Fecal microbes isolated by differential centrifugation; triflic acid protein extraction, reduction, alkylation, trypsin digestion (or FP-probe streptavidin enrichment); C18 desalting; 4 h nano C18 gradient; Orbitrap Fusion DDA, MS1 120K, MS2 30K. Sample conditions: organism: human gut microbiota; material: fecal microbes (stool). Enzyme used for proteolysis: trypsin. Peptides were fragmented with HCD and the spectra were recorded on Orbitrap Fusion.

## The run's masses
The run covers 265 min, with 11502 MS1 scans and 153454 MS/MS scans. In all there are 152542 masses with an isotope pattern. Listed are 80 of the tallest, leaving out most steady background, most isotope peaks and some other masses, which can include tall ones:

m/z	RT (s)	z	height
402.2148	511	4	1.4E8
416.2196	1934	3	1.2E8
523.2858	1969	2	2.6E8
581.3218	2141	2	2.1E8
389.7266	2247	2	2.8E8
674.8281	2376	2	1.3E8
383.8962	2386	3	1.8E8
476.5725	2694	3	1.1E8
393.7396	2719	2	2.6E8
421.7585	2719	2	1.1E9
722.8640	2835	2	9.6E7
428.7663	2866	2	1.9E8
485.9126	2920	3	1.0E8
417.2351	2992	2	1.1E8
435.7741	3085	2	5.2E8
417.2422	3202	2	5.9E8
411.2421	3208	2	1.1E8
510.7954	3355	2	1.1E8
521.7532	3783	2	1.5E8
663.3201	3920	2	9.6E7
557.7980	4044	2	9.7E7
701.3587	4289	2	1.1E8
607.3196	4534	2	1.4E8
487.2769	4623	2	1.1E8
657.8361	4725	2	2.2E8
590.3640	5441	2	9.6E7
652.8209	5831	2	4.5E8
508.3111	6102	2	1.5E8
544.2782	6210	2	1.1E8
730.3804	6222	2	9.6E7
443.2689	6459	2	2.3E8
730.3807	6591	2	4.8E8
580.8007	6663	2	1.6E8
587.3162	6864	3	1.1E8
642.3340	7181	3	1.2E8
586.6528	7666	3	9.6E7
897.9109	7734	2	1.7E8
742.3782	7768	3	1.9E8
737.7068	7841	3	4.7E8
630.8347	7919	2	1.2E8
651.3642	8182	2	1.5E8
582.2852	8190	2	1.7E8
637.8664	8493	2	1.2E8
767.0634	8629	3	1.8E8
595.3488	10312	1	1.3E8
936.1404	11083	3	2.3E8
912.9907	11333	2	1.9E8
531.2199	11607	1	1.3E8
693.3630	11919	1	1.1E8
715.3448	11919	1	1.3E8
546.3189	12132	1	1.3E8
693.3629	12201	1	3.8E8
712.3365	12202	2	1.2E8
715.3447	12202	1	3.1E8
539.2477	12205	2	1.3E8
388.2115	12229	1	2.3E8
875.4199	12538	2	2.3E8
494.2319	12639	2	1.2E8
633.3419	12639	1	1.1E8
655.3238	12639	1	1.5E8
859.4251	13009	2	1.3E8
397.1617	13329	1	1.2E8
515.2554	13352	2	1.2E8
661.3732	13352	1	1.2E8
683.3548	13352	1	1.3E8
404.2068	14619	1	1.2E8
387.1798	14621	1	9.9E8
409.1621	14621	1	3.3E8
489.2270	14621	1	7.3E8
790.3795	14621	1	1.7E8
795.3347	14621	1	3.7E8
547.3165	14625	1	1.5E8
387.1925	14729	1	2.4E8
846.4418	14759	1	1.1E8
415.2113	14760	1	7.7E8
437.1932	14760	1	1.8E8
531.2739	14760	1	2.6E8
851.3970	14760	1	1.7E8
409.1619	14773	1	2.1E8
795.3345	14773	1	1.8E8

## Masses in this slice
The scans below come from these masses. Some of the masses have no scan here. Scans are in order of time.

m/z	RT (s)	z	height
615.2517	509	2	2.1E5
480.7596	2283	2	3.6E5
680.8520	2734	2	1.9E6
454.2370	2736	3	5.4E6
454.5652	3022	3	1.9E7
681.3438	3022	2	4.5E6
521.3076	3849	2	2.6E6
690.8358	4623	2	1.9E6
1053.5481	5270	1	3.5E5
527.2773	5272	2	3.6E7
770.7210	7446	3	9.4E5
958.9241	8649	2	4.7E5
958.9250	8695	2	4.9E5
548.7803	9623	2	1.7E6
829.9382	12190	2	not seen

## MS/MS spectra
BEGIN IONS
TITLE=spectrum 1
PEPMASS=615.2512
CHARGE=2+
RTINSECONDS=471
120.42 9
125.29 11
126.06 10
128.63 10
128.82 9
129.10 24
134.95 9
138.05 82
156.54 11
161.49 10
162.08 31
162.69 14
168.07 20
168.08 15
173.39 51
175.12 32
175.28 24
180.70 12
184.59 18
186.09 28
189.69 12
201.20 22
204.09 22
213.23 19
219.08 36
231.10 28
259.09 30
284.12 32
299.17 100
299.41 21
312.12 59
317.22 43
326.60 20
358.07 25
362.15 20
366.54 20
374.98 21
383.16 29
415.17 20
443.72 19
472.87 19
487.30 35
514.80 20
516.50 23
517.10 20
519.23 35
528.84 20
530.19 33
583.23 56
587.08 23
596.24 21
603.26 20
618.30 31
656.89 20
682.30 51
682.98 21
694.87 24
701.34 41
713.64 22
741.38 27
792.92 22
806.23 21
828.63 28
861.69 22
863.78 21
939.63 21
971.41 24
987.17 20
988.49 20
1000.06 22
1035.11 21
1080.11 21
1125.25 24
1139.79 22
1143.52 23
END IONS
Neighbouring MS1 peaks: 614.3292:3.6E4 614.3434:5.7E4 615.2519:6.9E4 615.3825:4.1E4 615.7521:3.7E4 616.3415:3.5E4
Best match: EEAAM(ox)VNMM(diox)R [low, 45%]; or EEAAM(ox)VNM(diox)MR [low, 45%]
Peak labels (best match): 175.12 -> y1, 231.10 -> a2, 259.09 -> b2, 312.12 -> b3-H2O, 383.16 -> b4-H2O, 415.17 -> y6++, 530.19 -> b5-H2O, 583.23 -> y4, 682.30 -> y5, 971.41 -> y8

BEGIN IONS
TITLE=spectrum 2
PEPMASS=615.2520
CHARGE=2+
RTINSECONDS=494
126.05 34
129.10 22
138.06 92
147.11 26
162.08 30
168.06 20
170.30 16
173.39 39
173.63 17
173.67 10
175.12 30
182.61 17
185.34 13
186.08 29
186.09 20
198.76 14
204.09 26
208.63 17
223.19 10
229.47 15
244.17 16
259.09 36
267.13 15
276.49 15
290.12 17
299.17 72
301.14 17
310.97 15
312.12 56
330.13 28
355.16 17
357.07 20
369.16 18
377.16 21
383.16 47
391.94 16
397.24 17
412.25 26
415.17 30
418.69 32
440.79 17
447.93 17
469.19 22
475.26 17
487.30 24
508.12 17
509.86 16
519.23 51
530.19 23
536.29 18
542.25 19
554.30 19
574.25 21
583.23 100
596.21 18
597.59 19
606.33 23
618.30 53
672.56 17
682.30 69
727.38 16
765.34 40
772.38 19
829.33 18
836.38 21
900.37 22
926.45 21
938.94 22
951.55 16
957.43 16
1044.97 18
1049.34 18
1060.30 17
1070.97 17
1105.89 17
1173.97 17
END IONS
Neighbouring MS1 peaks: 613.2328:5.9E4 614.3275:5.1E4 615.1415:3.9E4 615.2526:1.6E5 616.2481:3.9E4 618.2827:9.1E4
Best match: EEAAM(ox)VNMM(diox)R [low, 55%]; or EEAAM(ox)VNM(diox)MR [very low, 35%]
Peak labels (best match): 175.12 -> y1, 259.09 -> b2, 290.12 -> int AAM(ox), 312.12 -> b3-H2O, 330.13 -> b3, 383.16 -> b4-H2O, 415.17 -> y6++, 469.19 -> y3, 530.19 -> b5-H2O, 583.23 -> y4, 682.30 -> y5, 765.34 -> y6-CH4SO, 829.33 -> y6, 836.38 -> y7-CH4SO, 900.37 -> y7

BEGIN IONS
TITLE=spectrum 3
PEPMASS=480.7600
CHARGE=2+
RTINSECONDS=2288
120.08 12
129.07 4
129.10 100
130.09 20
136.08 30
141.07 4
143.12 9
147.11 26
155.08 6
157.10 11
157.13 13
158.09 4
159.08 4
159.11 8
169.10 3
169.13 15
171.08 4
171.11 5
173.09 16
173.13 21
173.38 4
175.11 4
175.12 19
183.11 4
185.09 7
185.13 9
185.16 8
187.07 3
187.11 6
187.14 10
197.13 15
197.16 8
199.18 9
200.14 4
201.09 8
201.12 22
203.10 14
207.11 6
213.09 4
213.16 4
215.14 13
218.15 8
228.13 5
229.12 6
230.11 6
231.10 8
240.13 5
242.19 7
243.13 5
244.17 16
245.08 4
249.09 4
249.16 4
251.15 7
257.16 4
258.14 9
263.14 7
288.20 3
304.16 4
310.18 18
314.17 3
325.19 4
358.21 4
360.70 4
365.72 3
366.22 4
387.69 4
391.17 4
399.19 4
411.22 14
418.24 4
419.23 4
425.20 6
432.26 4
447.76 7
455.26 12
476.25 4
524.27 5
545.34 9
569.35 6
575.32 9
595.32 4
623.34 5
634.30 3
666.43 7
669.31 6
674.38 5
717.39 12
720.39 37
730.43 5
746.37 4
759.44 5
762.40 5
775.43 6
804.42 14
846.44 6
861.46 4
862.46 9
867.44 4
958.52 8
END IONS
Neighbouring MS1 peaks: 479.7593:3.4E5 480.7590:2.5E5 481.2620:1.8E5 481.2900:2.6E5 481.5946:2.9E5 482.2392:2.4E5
Best match: unidentified

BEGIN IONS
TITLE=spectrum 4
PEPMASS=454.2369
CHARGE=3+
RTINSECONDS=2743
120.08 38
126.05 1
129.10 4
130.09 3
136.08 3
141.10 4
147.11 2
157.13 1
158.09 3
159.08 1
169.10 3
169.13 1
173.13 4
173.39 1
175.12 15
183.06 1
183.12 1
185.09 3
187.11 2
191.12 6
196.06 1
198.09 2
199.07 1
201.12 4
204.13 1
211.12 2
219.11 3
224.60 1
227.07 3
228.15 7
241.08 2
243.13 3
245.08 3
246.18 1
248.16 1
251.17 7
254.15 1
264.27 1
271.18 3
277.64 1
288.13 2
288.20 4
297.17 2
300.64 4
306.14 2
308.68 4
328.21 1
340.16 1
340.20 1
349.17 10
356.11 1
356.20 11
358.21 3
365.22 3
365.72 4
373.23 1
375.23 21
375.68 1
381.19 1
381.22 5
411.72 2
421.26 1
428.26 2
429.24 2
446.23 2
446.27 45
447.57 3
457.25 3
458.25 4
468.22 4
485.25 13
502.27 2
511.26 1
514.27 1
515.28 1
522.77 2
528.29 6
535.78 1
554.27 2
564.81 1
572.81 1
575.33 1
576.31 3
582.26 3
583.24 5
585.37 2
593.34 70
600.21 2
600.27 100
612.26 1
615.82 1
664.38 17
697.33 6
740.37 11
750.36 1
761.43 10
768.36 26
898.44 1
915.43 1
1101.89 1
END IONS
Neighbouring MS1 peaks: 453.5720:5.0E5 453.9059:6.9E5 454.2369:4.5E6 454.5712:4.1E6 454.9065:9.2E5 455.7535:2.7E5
Best match: RAQEDPAFASIR [high, 99%]
Peak labels: 120.08 -> imm F, 141.10 -> int PA-CO, 158.09 -> y1-NH3, 159.08 -> int AS, 169.10 -> int PA, 173.13 -> int SI-CO, 175.12 -> y1, 191.12 -> int AF-CO, 201.12 -> int SI, 211.12 -> b2-NH3, 219.11 -> int AF, 227.07 -> int ED-H2O, 228.15 -> b2, 243.13 -> b4++, 245.08 -> int ED, 271.18 -> y2-NH3, 288.13 -> int FAS-H2O, 288.20 -> y2, 297.17 -> y5++, 300.64 -> b5++, 306.14 -> int FAS, 328.21 -> a3, 340.16 -> b6-H2O++, 349.17 -> b6++, 356.20 -> b3, 358.21 -> y3-NH3, 375.23 -> y3, 375.68 -> b7-H2O++, 381.22 -> y7++, 428.26 -> y4-H2O, 429.24 -> y4-NH3, 446.27 -> y4, 457.25 -> a4, 468.22 -> b4-NH3, 485.25 -> b4, 575.33 -> y5-H2O, 576.31 -> y5-NH3, 582.26 -> b5-H2O, 583.24 -> b5-NH3, 593.34 -> y5, 600.27 -> b5, 664.38 -> y6, 697.33 -> b6, 740.37 -> a7, 750.36 -> b7-H2O, 761.43 -> y7, 768.36 -> b7, 915.43 -> b8

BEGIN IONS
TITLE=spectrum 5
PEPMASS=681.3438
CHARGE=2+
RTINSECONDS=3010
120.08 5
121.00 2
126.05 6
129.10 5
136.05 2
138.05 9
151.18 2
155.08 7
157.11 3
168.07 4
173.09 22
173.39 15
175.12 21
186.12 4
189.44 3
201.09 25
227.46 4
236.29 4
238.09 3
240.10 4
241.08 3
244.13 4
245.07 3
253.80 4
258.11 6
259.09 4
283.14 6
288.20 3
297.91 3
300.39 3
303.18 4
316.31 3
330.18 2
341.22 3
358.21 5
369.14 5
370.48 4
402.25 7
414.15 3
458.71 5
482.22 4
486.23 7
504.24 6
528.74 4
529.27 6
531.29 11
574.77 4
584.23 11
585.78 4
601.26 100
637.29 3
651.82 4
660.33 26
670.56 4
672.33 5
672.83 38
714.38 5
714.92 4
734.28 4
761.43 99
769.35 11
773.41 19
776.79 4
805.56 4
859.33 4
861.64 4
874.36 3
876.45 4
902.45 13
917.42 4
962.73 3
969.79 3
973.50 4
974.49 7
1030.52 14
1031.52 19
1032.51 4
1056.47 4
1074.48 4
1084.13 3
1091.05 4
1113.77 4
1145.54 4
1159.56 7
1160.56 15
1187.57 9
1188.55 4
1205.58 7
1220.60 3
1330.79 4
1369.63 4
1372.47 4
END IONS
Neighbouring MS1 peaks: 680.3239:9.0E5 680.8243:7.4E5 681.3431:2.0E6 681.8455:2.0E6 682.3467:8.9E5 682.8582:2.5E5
Best match: RAEEDPAFASIR [fairly high, 85%]; or anything else [very low, 15%]
Peak labels: 120.08 -> imm F, 157.11 -> y1-H2O, 173.09 -> int AE-CO, 175.12 -> y1, 201.09 -> int AE, 241.08 -> int EE-H2O, 245.07 -> int ED, 259.09 -> int EE, 288.20 -> y2, 358.21 -> y3-NH3, 458.71 -> b8++, 486.23 -> b4, 528.74 -> b10-H2O++, 584.23 -> b5-NH3, 601.26 -> b5, 672.33 -> precursor-H2O++, 672.83 -> precursor-NH3++, 761.43 -> y7, 769.35 -> b7, 876.45 -> y8, 1056.47 -> b10-H2O, 1074.48 -> b10, 1187.57 -> b11, 1188.55 -> y11-NH3, 1205.58 -> y11

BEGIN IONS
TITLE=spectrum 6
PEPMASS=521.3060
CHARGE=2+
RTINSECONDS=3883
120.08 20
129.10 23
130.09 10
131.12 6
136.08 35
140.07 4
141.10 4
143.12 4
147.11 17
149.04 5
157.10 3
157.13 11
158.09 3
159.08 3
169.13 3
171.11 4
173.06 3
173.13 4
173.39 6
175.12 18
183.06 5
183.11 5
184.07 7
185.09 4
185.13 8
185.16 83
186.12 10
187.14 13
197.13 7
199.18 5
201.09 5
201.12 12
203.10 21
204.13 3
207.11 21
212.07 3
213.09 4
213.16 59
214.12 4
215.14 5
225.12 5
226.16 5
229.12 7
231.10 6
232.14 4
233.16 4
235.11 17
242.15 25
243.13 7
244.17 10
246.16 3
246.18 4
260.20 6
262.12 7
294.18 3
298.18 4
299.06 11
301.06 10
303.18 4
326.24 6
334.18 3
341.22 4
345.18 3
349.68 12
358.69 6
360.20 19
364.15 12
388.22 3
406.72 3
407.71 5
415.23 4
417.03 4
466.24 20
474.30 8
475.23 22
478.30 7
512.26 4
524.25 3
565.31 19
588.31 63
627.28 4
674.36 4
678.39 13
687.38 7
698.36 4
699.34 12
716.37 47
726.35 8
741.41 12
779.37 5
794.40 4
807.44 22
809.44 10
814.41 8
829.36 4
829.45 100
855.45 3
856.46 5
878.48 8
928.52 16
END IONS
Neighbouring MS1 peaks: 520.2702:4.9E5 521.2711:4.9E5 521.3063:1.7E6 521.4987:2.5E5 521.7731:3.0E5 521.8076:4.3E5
Best match: IVLQIDNAR [high, 99%]
Peak labels: 158.09 -> y1-NH3, 175.12 -> y1, 185.16 -> a2, 201.12 -> int ID-CO, 213.16 -> b2, 229.12 -> int ID, 242.15 -> int LQ, 246.16 -> y2, 326.24 -> b3, 341.22 -> int VLQ, 349.68 -> y6-H2O++, 358.69 -> y6++, 360.20 -> y3, 406.72 -> y7-NH3++, 415.23 -> y7++, 475.23 -> y4, 588.31 -> y5, 698.36 -> y6-H2O, 699.34 -> y6-NH3, 716.37 -> y6, 829.45 -> y7, 928.52 -> y8

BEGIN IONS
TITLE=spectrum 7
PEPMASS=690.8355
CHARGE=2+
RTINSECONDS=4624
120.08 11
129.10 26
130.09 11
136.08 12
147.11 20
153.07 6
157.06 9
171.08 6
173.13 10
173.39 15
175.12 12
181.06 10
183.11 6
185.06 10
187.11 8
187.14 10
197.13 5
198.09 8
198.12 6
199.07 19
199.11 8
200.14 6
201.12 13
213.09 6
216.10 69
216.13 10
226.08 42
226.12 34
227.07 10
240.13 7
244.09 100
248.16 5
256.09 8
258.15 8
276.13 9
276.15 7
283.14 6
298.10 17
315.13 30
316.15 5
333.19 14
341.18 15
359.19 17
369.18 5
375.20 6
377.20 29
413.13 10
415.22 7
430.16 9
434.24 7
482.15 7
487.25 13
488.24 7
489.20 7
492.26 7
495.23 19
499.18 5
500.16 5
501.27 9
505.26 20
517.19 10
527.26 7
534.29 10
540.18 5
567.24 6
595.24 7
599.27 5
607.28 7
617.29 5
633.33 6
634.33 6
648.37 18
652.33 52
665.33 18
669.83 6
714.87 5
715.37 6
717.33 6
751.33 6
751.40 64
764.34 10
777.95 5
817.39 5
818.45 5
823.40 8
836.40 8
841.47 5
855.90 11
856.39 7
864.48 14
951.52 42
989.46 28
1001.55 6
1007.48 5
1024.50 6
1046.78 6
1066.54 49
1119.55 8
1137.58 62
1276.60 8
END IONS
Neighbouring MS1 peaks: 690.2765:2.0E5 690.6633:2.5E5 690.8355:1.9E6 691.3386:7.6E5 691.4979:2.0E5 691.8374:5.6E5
Best match: NEADSIVFQTEK [high, 99%]
Peak labels: 120.08 -> imm F, 129.10 -> y1-H2O, 130.09 -> y1-NH3, 147.11 -> y1, 173.13 -> int SI-CO, 183.11 -> int SI-H2O, 201.12 -> int SI, 216.10 -> a2, 226.08 -> b2-H2O, 227.07 -> b2-NH3, 244.09 -> b2, 258.15 -> y2-H2O, 276.13 -> int FQ, 276.15 -> y2, 298.10 -> b3-NH3, 315.13 -> b3, 316.15 -> int DSI, 359.19 -> y3-H2O, 375.20 -> int VFQ, 377.20 -> y3, 413.13 -> b4-NH3, 415.22 -> int DSIV, 430.16 -> b4, 487.25 -> y4-H2O, 488.24 -> y4-NH3, 489.20 -> a5, 499.18 -> b5-H2O, 500.16 -> b5-NH3, 505.26 -> y4, 517.19 -> b5, 652.33 -> y5, 751.40 -> y6, 864.48 -> y7, 951.52 -> y8, 1066.54 -> y9, 1137.58 -> y10

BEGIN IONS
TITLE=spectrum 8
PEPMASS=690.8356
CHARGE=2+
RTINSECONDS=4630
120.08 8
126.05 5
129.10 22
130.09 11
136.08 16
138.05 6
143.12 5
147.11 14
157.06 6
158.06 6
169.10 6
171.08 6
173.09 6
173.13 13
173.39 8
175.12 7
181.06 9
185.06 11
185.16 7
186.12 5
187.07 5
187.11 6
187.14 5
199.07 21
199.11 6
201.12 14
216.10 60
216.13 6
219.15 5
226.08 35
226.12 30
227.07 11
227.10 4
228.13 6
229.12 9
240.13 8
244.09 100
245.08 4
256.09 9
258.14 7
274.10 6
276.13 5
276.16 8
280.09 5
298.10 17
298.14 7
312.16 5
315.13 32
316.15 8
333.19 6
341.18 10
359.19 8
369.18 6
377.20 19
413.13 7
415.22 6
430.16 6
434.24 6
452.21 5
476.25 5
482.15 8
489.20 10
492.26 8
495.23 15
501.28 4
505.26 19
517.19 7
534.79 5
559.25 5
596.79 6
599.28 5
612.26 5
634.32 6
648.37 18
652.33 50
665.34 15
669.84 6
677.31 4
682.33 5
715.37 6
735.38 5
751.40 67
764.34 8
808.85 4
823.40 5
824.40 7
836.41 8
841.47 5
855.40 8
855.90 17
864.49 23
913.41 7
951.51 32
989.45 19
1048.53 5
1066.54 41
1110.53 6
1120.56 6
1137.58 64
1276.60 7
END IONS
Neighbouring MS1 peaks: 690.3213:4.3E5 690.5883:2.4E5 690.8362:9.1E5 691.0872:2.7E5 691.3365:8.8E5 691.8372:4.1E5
Same precursor as scan 7 and at about the same time. Recurring here: scan 7's y3, y4, y5, y6, y7, y8, y9 and y10.
Best match: NEADSIVFQTEK [high, 99%]
Peak labels: 120.08 -> imm F, 129.10 -> y1-H2O, 130.09 -> y1-NH3, 147.11 -> y1, 173.13 -> int SI-CO, 187.07 -> int AD, 201.12 -> int SI, 216.10 -> a2, 226.08 -> b2-H2O, 227.07 -> b2-NH3, 244.09 -> b2, 256.09 -> int ADS-H2O, 258.14 -> y2-H2O, 274.10 -> int ADS, 276.13 -> int FQ, 276.16 -> y2, 298.10 -> b3-NH3, 298.14 -> int DSI-H2O, 315.13 -> b3, 316.15 -> int DSI, 359.19 -> y3-H2O, 377.20 -> y3, 413.13 -> b4-NH3, 415.22 -> int DSIV, 430.16 -> b4, 476.25 -> int VFQT, 489.20 -> a5, 505.26 -> y4, 517.19 -> b5, 612.26 -> b6-H2O, 634.32 -> y5-H2O, 652.33 -> y5, 751.40 -> y6, 864.49 -> y7, 951.51 -> y8, 1048.53 -> y9-H2O, 1066.54 -> y9, 1120.56 -> y10-NH3, 1137.58 -> y10

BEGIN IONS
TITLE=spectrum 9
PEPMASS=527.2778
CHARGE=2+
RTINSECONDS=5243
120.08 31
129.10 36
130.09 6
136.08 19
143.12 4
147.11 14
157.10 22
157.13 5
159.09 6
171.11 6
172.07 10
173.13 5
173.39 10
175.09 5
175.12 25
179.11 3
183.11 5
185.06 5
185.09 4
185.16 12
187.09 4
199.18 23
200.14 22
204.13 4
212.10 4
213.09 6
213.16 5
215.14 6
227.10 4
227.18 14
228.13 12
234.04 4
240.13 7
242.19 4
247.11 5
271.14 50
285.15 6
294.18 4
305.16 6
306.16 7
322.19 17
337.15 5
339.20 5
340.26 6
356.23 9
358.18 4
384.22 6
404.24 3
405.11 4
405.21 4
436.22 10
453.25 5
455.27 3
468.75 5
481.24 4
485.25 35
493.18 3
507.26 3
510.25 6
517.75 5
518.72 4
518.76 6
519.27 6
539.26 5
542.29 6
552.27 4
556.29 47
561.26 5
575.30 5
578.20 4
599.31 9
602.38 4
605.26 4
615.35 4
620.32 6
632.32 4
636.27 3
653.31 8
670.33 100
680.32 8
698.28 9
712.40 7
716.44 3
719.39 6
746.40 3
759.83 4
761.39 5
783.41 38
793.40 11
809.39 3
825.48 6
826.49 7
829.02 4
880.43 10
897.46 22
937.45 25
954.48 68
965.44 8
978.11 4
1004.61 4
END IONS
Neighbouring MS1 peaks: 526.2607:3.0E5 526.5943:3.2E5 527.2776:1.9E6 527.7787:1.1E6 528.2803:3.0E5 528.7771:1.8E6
Best match: VGNLNAYFR [high, 99%]
Peak labels: 120.08 -> imm F, 129.10 -> a2, 136.08 -> imm Y, 157.10 -> b2, 172.07 -> int GN, 175.12 -> y1, 200.14 -> int NL-CO, 228.13 -> int NL, 271.14 -> b3, 285.15 -> int GNL, 305.16 -> y2-NH3, 322.19 -> y2, 356.23 -> a4, 384.22 -> b4, 481.24 -> b5-NH3, 485.25 -> y3, 518.76 -> precursor-NH3++, 519.27 -> precursor-NH3++ iso1, 539.26 -> y4-NH3, 552.27 -> b6-NH3, 556.29 -> y4, 653.31 -> y5-NH3, 670.33 -> y5, 783.41 -> y6, 880.43 -> y7-NH3, 897.46 -> y7, 937.45 -> y8-NH3, 954.48 -> y8

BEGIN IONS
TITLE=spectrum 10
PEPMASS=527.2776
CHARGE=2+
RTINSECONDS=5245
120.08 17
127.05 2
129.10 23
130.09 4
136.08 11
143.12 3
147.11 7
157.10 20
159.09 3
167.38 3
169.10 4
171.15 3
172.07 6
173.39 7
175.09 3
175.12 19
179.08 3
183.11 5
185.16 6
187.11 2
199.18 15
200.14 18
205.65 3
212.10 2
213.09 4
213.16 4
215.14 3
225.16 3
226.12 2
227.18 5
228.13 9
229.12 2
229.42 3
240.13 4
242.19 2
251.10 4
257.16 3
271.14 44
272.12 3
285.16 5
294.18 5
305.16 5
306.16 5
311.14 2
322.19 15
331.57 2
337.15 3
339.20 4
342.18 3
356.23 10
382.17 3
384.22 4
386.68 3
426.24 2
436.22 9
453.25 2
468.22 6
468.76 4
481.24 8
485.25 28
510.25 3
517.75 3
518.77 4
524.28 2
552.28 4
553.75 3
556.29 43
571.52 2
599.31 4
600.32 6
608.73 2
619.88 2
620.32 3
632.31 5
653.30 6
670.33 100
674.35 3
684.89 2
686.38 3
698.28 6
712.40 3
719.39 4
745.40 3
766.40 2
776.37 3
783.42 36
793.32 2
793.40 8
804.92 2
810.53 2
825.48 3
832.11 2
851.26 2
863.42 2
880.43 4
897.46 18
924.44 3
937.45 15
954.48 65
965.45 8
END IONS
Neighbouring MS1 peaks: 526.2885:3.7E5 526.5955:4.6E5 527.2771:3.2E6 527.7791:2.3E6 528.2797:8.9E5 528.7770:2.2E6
The same precursor as scan 9 and at about the same time. The peaks in common include that scan's y1, y2, y3, y4, y5, y6, y7 and y8.
Best match: VGNLNAYFR [high, 99%]
Peak labels: 120.08 -> imm F, 129.10 -> a2, 136.08 -> imm Y, 157.10 -> b2, 172.07 -> int GN, 175.12 -> y1, 200.14 -> int NL-CO, 228.13 -> int NL, 271.14 -> b3, 285.16 -> int GNL, 305.16 -> y2-NH3, 311.14 -> int YF, 322.19 -> y2, 342.18 -> int NLN, 356.23 -> a4, 384.22 -> b4, 468.22 -> y3-NH3, 481.24 -> b5-NH3, 485.25 -> y3, 518.77 -> precursor-NH3++, 552.28 -> b6-NH3, 556.29 -> y4, 653.30 -> y5-NH3, 670.33 -> y5, 783.42 -> y6, 880.43 -> y7-NH3, 897.46 -> y7, 937.45 -> y8-NH3, 954.48 -> y8

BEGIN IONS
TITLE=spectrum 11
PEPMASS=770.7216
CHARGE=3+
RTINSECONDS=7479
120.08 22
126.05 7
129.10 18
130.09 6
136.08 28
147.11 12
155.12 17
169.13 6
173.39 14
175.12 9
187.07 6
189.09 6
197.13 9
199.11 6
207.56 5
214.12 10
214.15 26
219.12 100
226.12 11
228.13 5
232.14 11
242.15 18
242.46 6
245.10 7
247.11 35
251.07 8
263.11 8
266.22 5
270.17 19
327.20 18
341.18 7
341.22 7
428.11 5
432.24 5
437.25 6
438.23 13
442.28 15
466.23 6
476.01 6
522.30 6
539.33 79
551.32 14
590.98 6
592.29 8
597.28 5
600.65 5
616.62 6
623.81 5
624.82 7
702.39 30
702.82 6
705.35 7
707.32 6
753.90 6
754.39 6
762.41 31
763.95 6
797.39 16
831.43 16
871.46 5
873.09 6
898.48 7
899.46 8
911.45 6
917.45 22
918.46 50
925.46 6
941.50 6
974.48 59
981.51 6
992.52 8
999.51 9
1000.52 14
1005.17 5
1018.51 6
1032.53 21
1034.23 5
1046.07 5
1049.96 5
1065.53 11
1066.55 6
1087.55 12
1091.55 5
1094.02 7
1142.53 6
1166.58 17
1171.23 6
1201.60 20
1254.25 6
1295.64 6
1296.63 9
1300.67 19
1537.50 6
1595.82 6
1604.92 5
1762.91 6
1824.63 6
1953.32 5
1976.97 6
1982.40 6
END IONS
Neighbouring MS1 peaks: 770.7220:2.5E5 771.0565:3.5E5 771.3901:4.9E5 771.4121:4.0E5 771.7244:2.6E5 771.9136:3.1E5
Best match: M(ox)VPTKPM(ox)VVETFSEYPPLGR [high, 99%]
Peak labels: 120.08 -> imm F, 136.08 -> imm Y, 169.13 -> int VP-CO, 175.12 -> y1, 197.13 -> int VP, 199.11 -> int PT, 219.12 -> a2, 232.14 -> y2, 245.10 -> int PM(ox), 247.11 -> b2, 270.17 -> y5++, 327.20 -> int PTK, 442.28 -> y4, 522.30 -> y5-NH3, 539.33 -> y5, 702.39 -> y6, 831.43 -> y7, 918.46 -> y8, 1000.52 -> y18-CH4SO++, 1032.53 -> y18++, 1065.53 -> y9, 1166.58 -> y10

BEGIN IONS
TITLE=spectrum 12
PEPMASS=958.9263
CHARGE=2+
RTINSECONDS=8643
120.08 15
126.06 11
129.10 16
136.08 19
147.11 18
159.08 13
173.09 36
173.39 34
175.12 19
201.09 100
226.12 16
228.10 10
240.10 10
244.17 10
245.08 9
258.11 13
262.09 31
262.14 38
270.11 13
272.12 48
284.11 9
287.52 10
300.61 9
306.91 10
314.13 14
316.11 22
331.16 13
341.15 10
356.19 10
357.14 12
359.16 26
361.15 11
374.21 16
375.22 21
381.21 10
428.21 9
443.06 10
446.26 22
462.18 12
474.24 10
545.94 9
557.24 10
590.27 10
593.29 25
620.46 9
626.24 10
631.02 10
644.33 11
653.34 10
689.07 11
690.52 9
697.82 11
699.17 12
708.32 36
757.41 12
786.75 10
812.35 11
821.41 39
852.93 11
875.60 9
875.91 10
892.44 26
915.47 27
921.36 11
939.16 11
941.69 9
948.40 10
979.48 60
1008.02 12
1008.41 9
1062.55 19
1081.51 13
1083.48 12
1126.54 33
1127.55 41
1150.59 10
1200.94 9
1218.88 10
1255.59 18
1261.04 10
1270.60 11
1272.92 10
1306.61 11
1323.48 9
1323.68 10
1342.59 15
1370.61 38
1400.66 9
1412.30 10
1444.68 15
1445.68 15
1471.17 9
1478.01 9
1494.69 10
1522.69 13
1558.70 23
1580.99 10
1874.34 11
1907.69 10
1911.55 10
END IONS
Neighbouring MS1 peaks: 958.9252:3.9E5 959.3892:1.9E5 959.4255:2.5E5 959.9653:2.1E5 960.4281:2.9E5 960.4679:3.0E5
Best match: AEASSTDEFSALDM(ox)ALDK [high, 99%]
Peak labels: 120.08 -> imm F, 129.10 -> y1-H2O, 147.11 -> y1, 173.09 -> a2, 201.09 -> b2, 262.14 -> y2, 272.12 -> b3, 331.16 -> a4, 341.15 -> b4-H2O, 359.16 -> b4, 375.22 -> y3, 446.26 -> y4, 593.29 -> y5, 644.33 -> y6-CH4SO, 708.32 -> y6, 757.41 -> y7-CH4SO, 821.41 -> y7, 892.44 -> y8, 915.47 -> y9-CH4SO, 979.48 -> y9, 1062.55 -> y10-CH4SO, 1126.54 -> y10, 1127.55 -> y10 iso1, 1255.59 -> y11, 1370.61 -> y12, 1494.69 -> y14-CH4SO, 1558.70 -> y14

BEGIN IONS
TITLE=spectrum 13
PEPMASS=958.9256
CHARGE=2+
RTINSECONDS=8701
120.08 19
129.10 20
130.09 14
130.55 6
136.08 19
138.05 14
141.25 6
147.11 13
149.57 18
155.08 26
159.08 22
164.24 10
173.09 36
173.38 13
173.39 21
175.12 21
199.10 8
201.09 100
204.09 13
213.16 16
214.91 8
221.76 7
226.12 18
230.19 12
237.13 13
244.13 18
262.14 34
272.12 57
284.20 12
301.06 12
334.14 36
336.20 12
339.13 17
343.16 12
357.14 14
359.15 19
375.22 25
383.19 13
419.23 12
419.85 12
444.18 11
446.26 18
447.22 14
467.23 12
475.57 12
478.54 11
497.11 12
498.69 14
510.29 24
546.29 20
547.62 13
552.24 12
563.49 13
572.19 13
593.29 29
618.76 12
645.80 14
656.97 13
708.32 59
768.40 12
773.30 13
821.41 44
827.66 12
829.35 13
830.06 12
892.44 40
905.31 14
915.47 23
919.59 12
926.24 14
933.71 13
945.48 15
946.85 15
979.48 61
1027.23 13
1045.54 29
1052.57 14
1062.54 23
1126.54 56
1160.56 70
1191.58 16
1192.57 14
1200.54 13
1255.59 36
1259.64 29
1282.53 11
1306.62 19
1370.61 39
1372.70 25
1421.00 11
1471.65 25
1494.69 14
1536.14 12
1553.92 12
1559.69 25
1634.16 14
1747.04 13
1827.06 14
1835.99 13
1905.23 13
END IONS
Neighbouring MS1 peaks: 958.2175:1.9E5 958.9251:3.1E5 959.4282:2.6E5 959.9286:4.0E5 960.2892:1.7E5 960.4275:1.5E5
Same precursor as scan 12. Shared peaks include scan 12's y5, y6, y7, y8, y9, y10, y11 and y12.
Best match: AEASSTDEFSALDM(ox)ALDK [high, 99%]
Peak labels: 120.08 -> imm F, 129.10 -> y1-H2O, 130.09 -> y1-NH3, 147.11 -> y1, 173.09 -> a2, 201.09 -> b2, 244.13 -> a3, 262.14 -> y2, 272.12 -> b3, 359.15 -> b4, 375.22 -> y3, 419.23 -> int FSAL, 446.26 -> y4, 593.29 -> y5, 708.32 -> y6, 773.30 -> b8-H2O, 821.41 -> y7, 892.44 -> y8, 979.48 -> y9, 1062.54 -> y10-CH4SO, 1126.54 -> y10, 1191.58 -> y11-CH4SO, 1255.59 -> y11, 1306.62 -> y12-CH4SO, 1370.61 -> y12, 1471.65 -> y13, 1494.69 -> y14-CH4SO
Likely co-fragmented peptide: FDAIVLVDGGGTTGQAGAIR, charge 2, m/z 959.50; its peaks: 175.12 -> y1, 334.14 -> b3, 447.22 -> b4, 546.29 -> b5, 1045.54 -> y12, 1160.56 -> y13, 1259.64 -> y14

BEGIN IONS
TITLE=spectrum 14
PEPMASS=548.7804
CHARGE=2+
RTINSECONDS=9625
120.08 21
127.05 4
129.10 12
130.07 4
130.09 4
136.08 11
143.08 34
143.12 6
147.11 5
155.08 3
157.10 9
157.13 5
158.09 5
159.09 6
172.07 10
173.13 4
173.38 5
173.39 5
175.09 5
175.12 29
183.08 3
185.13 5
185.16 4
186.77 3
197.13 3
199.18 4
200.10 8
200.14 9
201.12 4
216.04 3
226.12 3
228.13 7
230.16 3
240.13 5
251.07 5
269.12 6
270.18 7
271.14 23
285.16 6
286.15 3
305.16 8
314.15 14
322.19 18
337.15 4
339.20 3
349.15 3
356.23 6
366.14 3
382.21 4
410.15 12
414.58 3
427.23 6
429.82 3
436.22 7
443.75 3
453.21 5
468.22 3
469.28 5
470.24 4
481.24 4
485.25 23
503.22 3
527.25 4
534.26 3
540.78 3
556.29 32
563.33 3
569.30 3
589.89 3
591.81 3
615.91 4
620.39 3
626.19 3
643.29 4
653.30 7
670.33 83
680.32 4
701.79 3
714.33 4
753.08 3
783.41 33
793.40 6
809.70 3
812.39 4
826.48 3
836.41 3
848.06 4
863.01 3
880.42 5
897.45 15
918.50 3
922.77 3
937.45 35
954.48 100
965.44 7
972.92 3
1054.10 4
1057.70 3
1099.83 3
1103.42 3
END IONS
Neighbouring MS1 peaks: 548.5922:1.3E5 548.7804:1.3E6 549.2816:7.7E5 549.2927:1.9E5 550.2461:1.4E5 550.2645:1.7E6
Against scan 9, this peptide measures about 43.01 Da heavier. The peaks in common include scan 9's y1, y2, y3, y4, y5, y6, y7 and y8. Shifted by that mass: that scan's b2 to 200.10, b3 to 314.15, b4 to 427.23.
Best match: (carb)-VGNLNAYFR [fairly high, 85%]; or anything else [very low, 15%]
Peak labels: 120.08 -> imm F, 136.08 -> imm Y, 143.08 -> b1, 158.09 -> y1-NH3, 172.07 -> int GN, 175.12 -> y1, 200.10 -> b2, 200.14 -> int NL-CO, 228.13 -> int NL, 285.16 -> int GNL, 286.15 -> a3, 305.16 -> y2-NH3, 314.15 -> b3, 322.19 -> y2, 349.15 -> int NAY, 427.23 -> b4, 468.22 -> y3-NH3, 485.25 -> y3, 556.29 -> y4, 653.30 -> y5-NH3, 670.33 -> y5, 783.41 -> y6, 880.42 -> y7-NH3, 897.45 -> y7, 937.45 -> y8-NH3, 954.48 -> y8

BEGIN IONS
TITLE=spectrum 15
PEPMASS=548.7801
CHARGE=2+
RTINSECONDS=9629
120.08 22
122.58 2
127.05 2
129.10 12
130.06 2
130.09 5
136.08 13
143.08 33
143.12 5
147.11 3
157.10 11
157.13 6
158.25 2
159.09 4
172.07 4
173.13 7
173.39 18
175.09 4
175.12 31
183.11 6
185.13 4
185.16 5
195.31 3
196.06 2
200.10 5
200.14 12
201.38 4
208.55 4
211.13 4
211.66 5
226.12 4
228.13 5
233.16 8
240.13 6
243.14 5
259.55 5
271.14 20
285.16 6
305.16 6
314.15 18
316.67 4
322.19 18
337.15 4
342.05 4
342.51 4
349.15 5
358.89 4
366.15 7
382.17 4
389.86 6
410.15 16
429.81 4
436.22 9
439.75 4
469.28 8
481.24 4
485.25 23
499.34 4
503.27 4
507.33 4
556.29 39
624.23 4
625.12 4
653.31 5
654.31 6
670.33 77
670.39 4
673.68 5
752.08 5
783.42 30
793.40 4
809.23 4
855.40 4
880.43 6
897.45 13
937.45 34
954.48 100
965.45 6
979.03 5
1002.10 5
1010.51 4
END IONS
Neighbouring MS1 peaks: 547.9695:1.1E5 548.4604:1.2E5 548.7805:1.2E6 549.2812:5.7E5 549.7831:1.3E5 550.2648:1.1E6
Same precursor as scan 14 and at about the same time. Shared peaks include that scan's y1, y2, y3, y4, y5, y6, y7 and y8.
Best match: (carb)-VGNLNAYFR [fairly high, 85%]; or anything else [very low, 15%]
Peak labels: 120.08 -> imm F, 136.08 -> imm Y, 143.08 -> b1, 172.07 -> int GN, 175.12 -> y1, 200.10 -> b2, 200.14 -> int NL-CO, 228.13 -> int NL, 285.16 -> int GNL, 305.16 -> y2-NH3, 314.15 -> b3, 322.19 -> y2, 349.15 -> int NAY, 382.17 -> int AYF, 485.25 -> y3, 556.29 -> y4, 653.31 -> y5-NH3, 670.33 -> y5, 783.42 -> y6, 880.43 -> y7-NH3, 897.45 -> y7, 937.45 -> y8-NH3, 954.48 -> y8

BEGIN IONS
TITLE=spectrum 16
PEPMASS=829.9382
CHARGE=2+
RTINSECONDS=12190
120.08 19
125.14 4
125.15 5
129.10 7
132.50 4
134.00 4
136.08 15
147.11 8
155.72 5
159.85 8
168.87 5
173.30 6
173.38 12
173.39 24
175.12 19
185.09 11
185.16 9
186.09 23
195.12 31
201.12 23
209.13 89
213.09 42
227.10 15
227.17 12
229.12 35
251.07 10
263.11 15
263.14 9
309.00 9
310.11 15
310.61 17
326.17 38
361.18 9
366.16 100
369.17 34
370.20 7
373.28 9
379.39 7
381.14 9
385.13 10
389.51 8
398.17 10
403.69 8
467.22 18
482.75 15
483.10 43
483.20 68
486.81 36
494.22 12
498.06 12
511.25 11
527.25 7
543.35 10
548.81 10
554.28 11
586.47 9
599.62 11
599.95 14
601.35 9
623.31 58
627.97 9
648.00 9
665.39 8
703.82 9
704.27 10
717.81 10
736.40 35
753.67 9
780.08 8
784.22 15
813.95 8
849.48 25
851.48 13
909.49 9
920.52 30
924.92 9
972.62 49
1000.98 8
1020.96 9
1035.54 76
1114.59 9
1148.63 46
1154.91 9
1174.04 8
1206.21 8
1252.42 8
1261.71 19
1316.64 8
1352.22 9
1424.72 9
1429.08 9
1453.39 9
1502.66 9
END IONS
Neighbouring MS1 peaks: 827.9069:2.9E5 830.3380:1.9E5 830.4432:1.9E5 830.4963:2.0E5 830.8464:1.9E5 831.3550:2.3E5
Best match: ANPDLLDALIGVYER [high, 99%]
Peak labels: 136.08 -> imm Y, 175.12 -> y1, 186.09 -> b2, 326.17 -> int PDL, 381.14 -> b4-NH3, 398.17 -> b4, 467.22 -> y3, 494.22 -> b5-NH3, 511.25 -> b5, 554.28 -> int PDLLD, 623.31 -> y5, 736.40 -> y6, 849.48 -> y7, 920.52 -> y8, 1035.54 -> y9, 1148.63 -> y10, 1261.71 -> y11

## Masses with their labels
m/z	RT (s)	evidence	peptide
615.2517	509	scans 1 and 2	EEAAM(ox)VNMM(diox)R (site uncertain)
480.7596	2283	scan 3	unknown
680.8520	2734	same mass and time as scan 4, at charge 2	RAQEDPAFASIR
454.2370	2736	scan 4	RAQEDPAFASIR
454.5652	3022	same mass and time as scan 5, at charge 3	RAEEDPAFASIR
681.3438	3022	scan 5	RAEEDPAFASIR
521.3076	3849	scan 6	IVLQIDNAR
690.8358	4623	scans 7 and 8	NEADSIVFQTEK
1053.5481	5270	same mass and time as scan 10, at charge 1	VGNLNAYFR
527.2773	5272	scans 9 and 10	VGNLNAYFR
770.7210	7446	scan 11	M(ox)VPTKPM(ox)VVETFSEYPPLGR
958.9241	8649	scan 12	AEASSTDEFSALDM(ox)ALDK
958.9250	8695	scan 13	AEASSTDEFSALDM(ox)ALDK
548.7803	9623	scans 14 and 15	(carb)-VGNLNAYFR
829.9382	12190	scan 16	ANPDLLDALIGVYER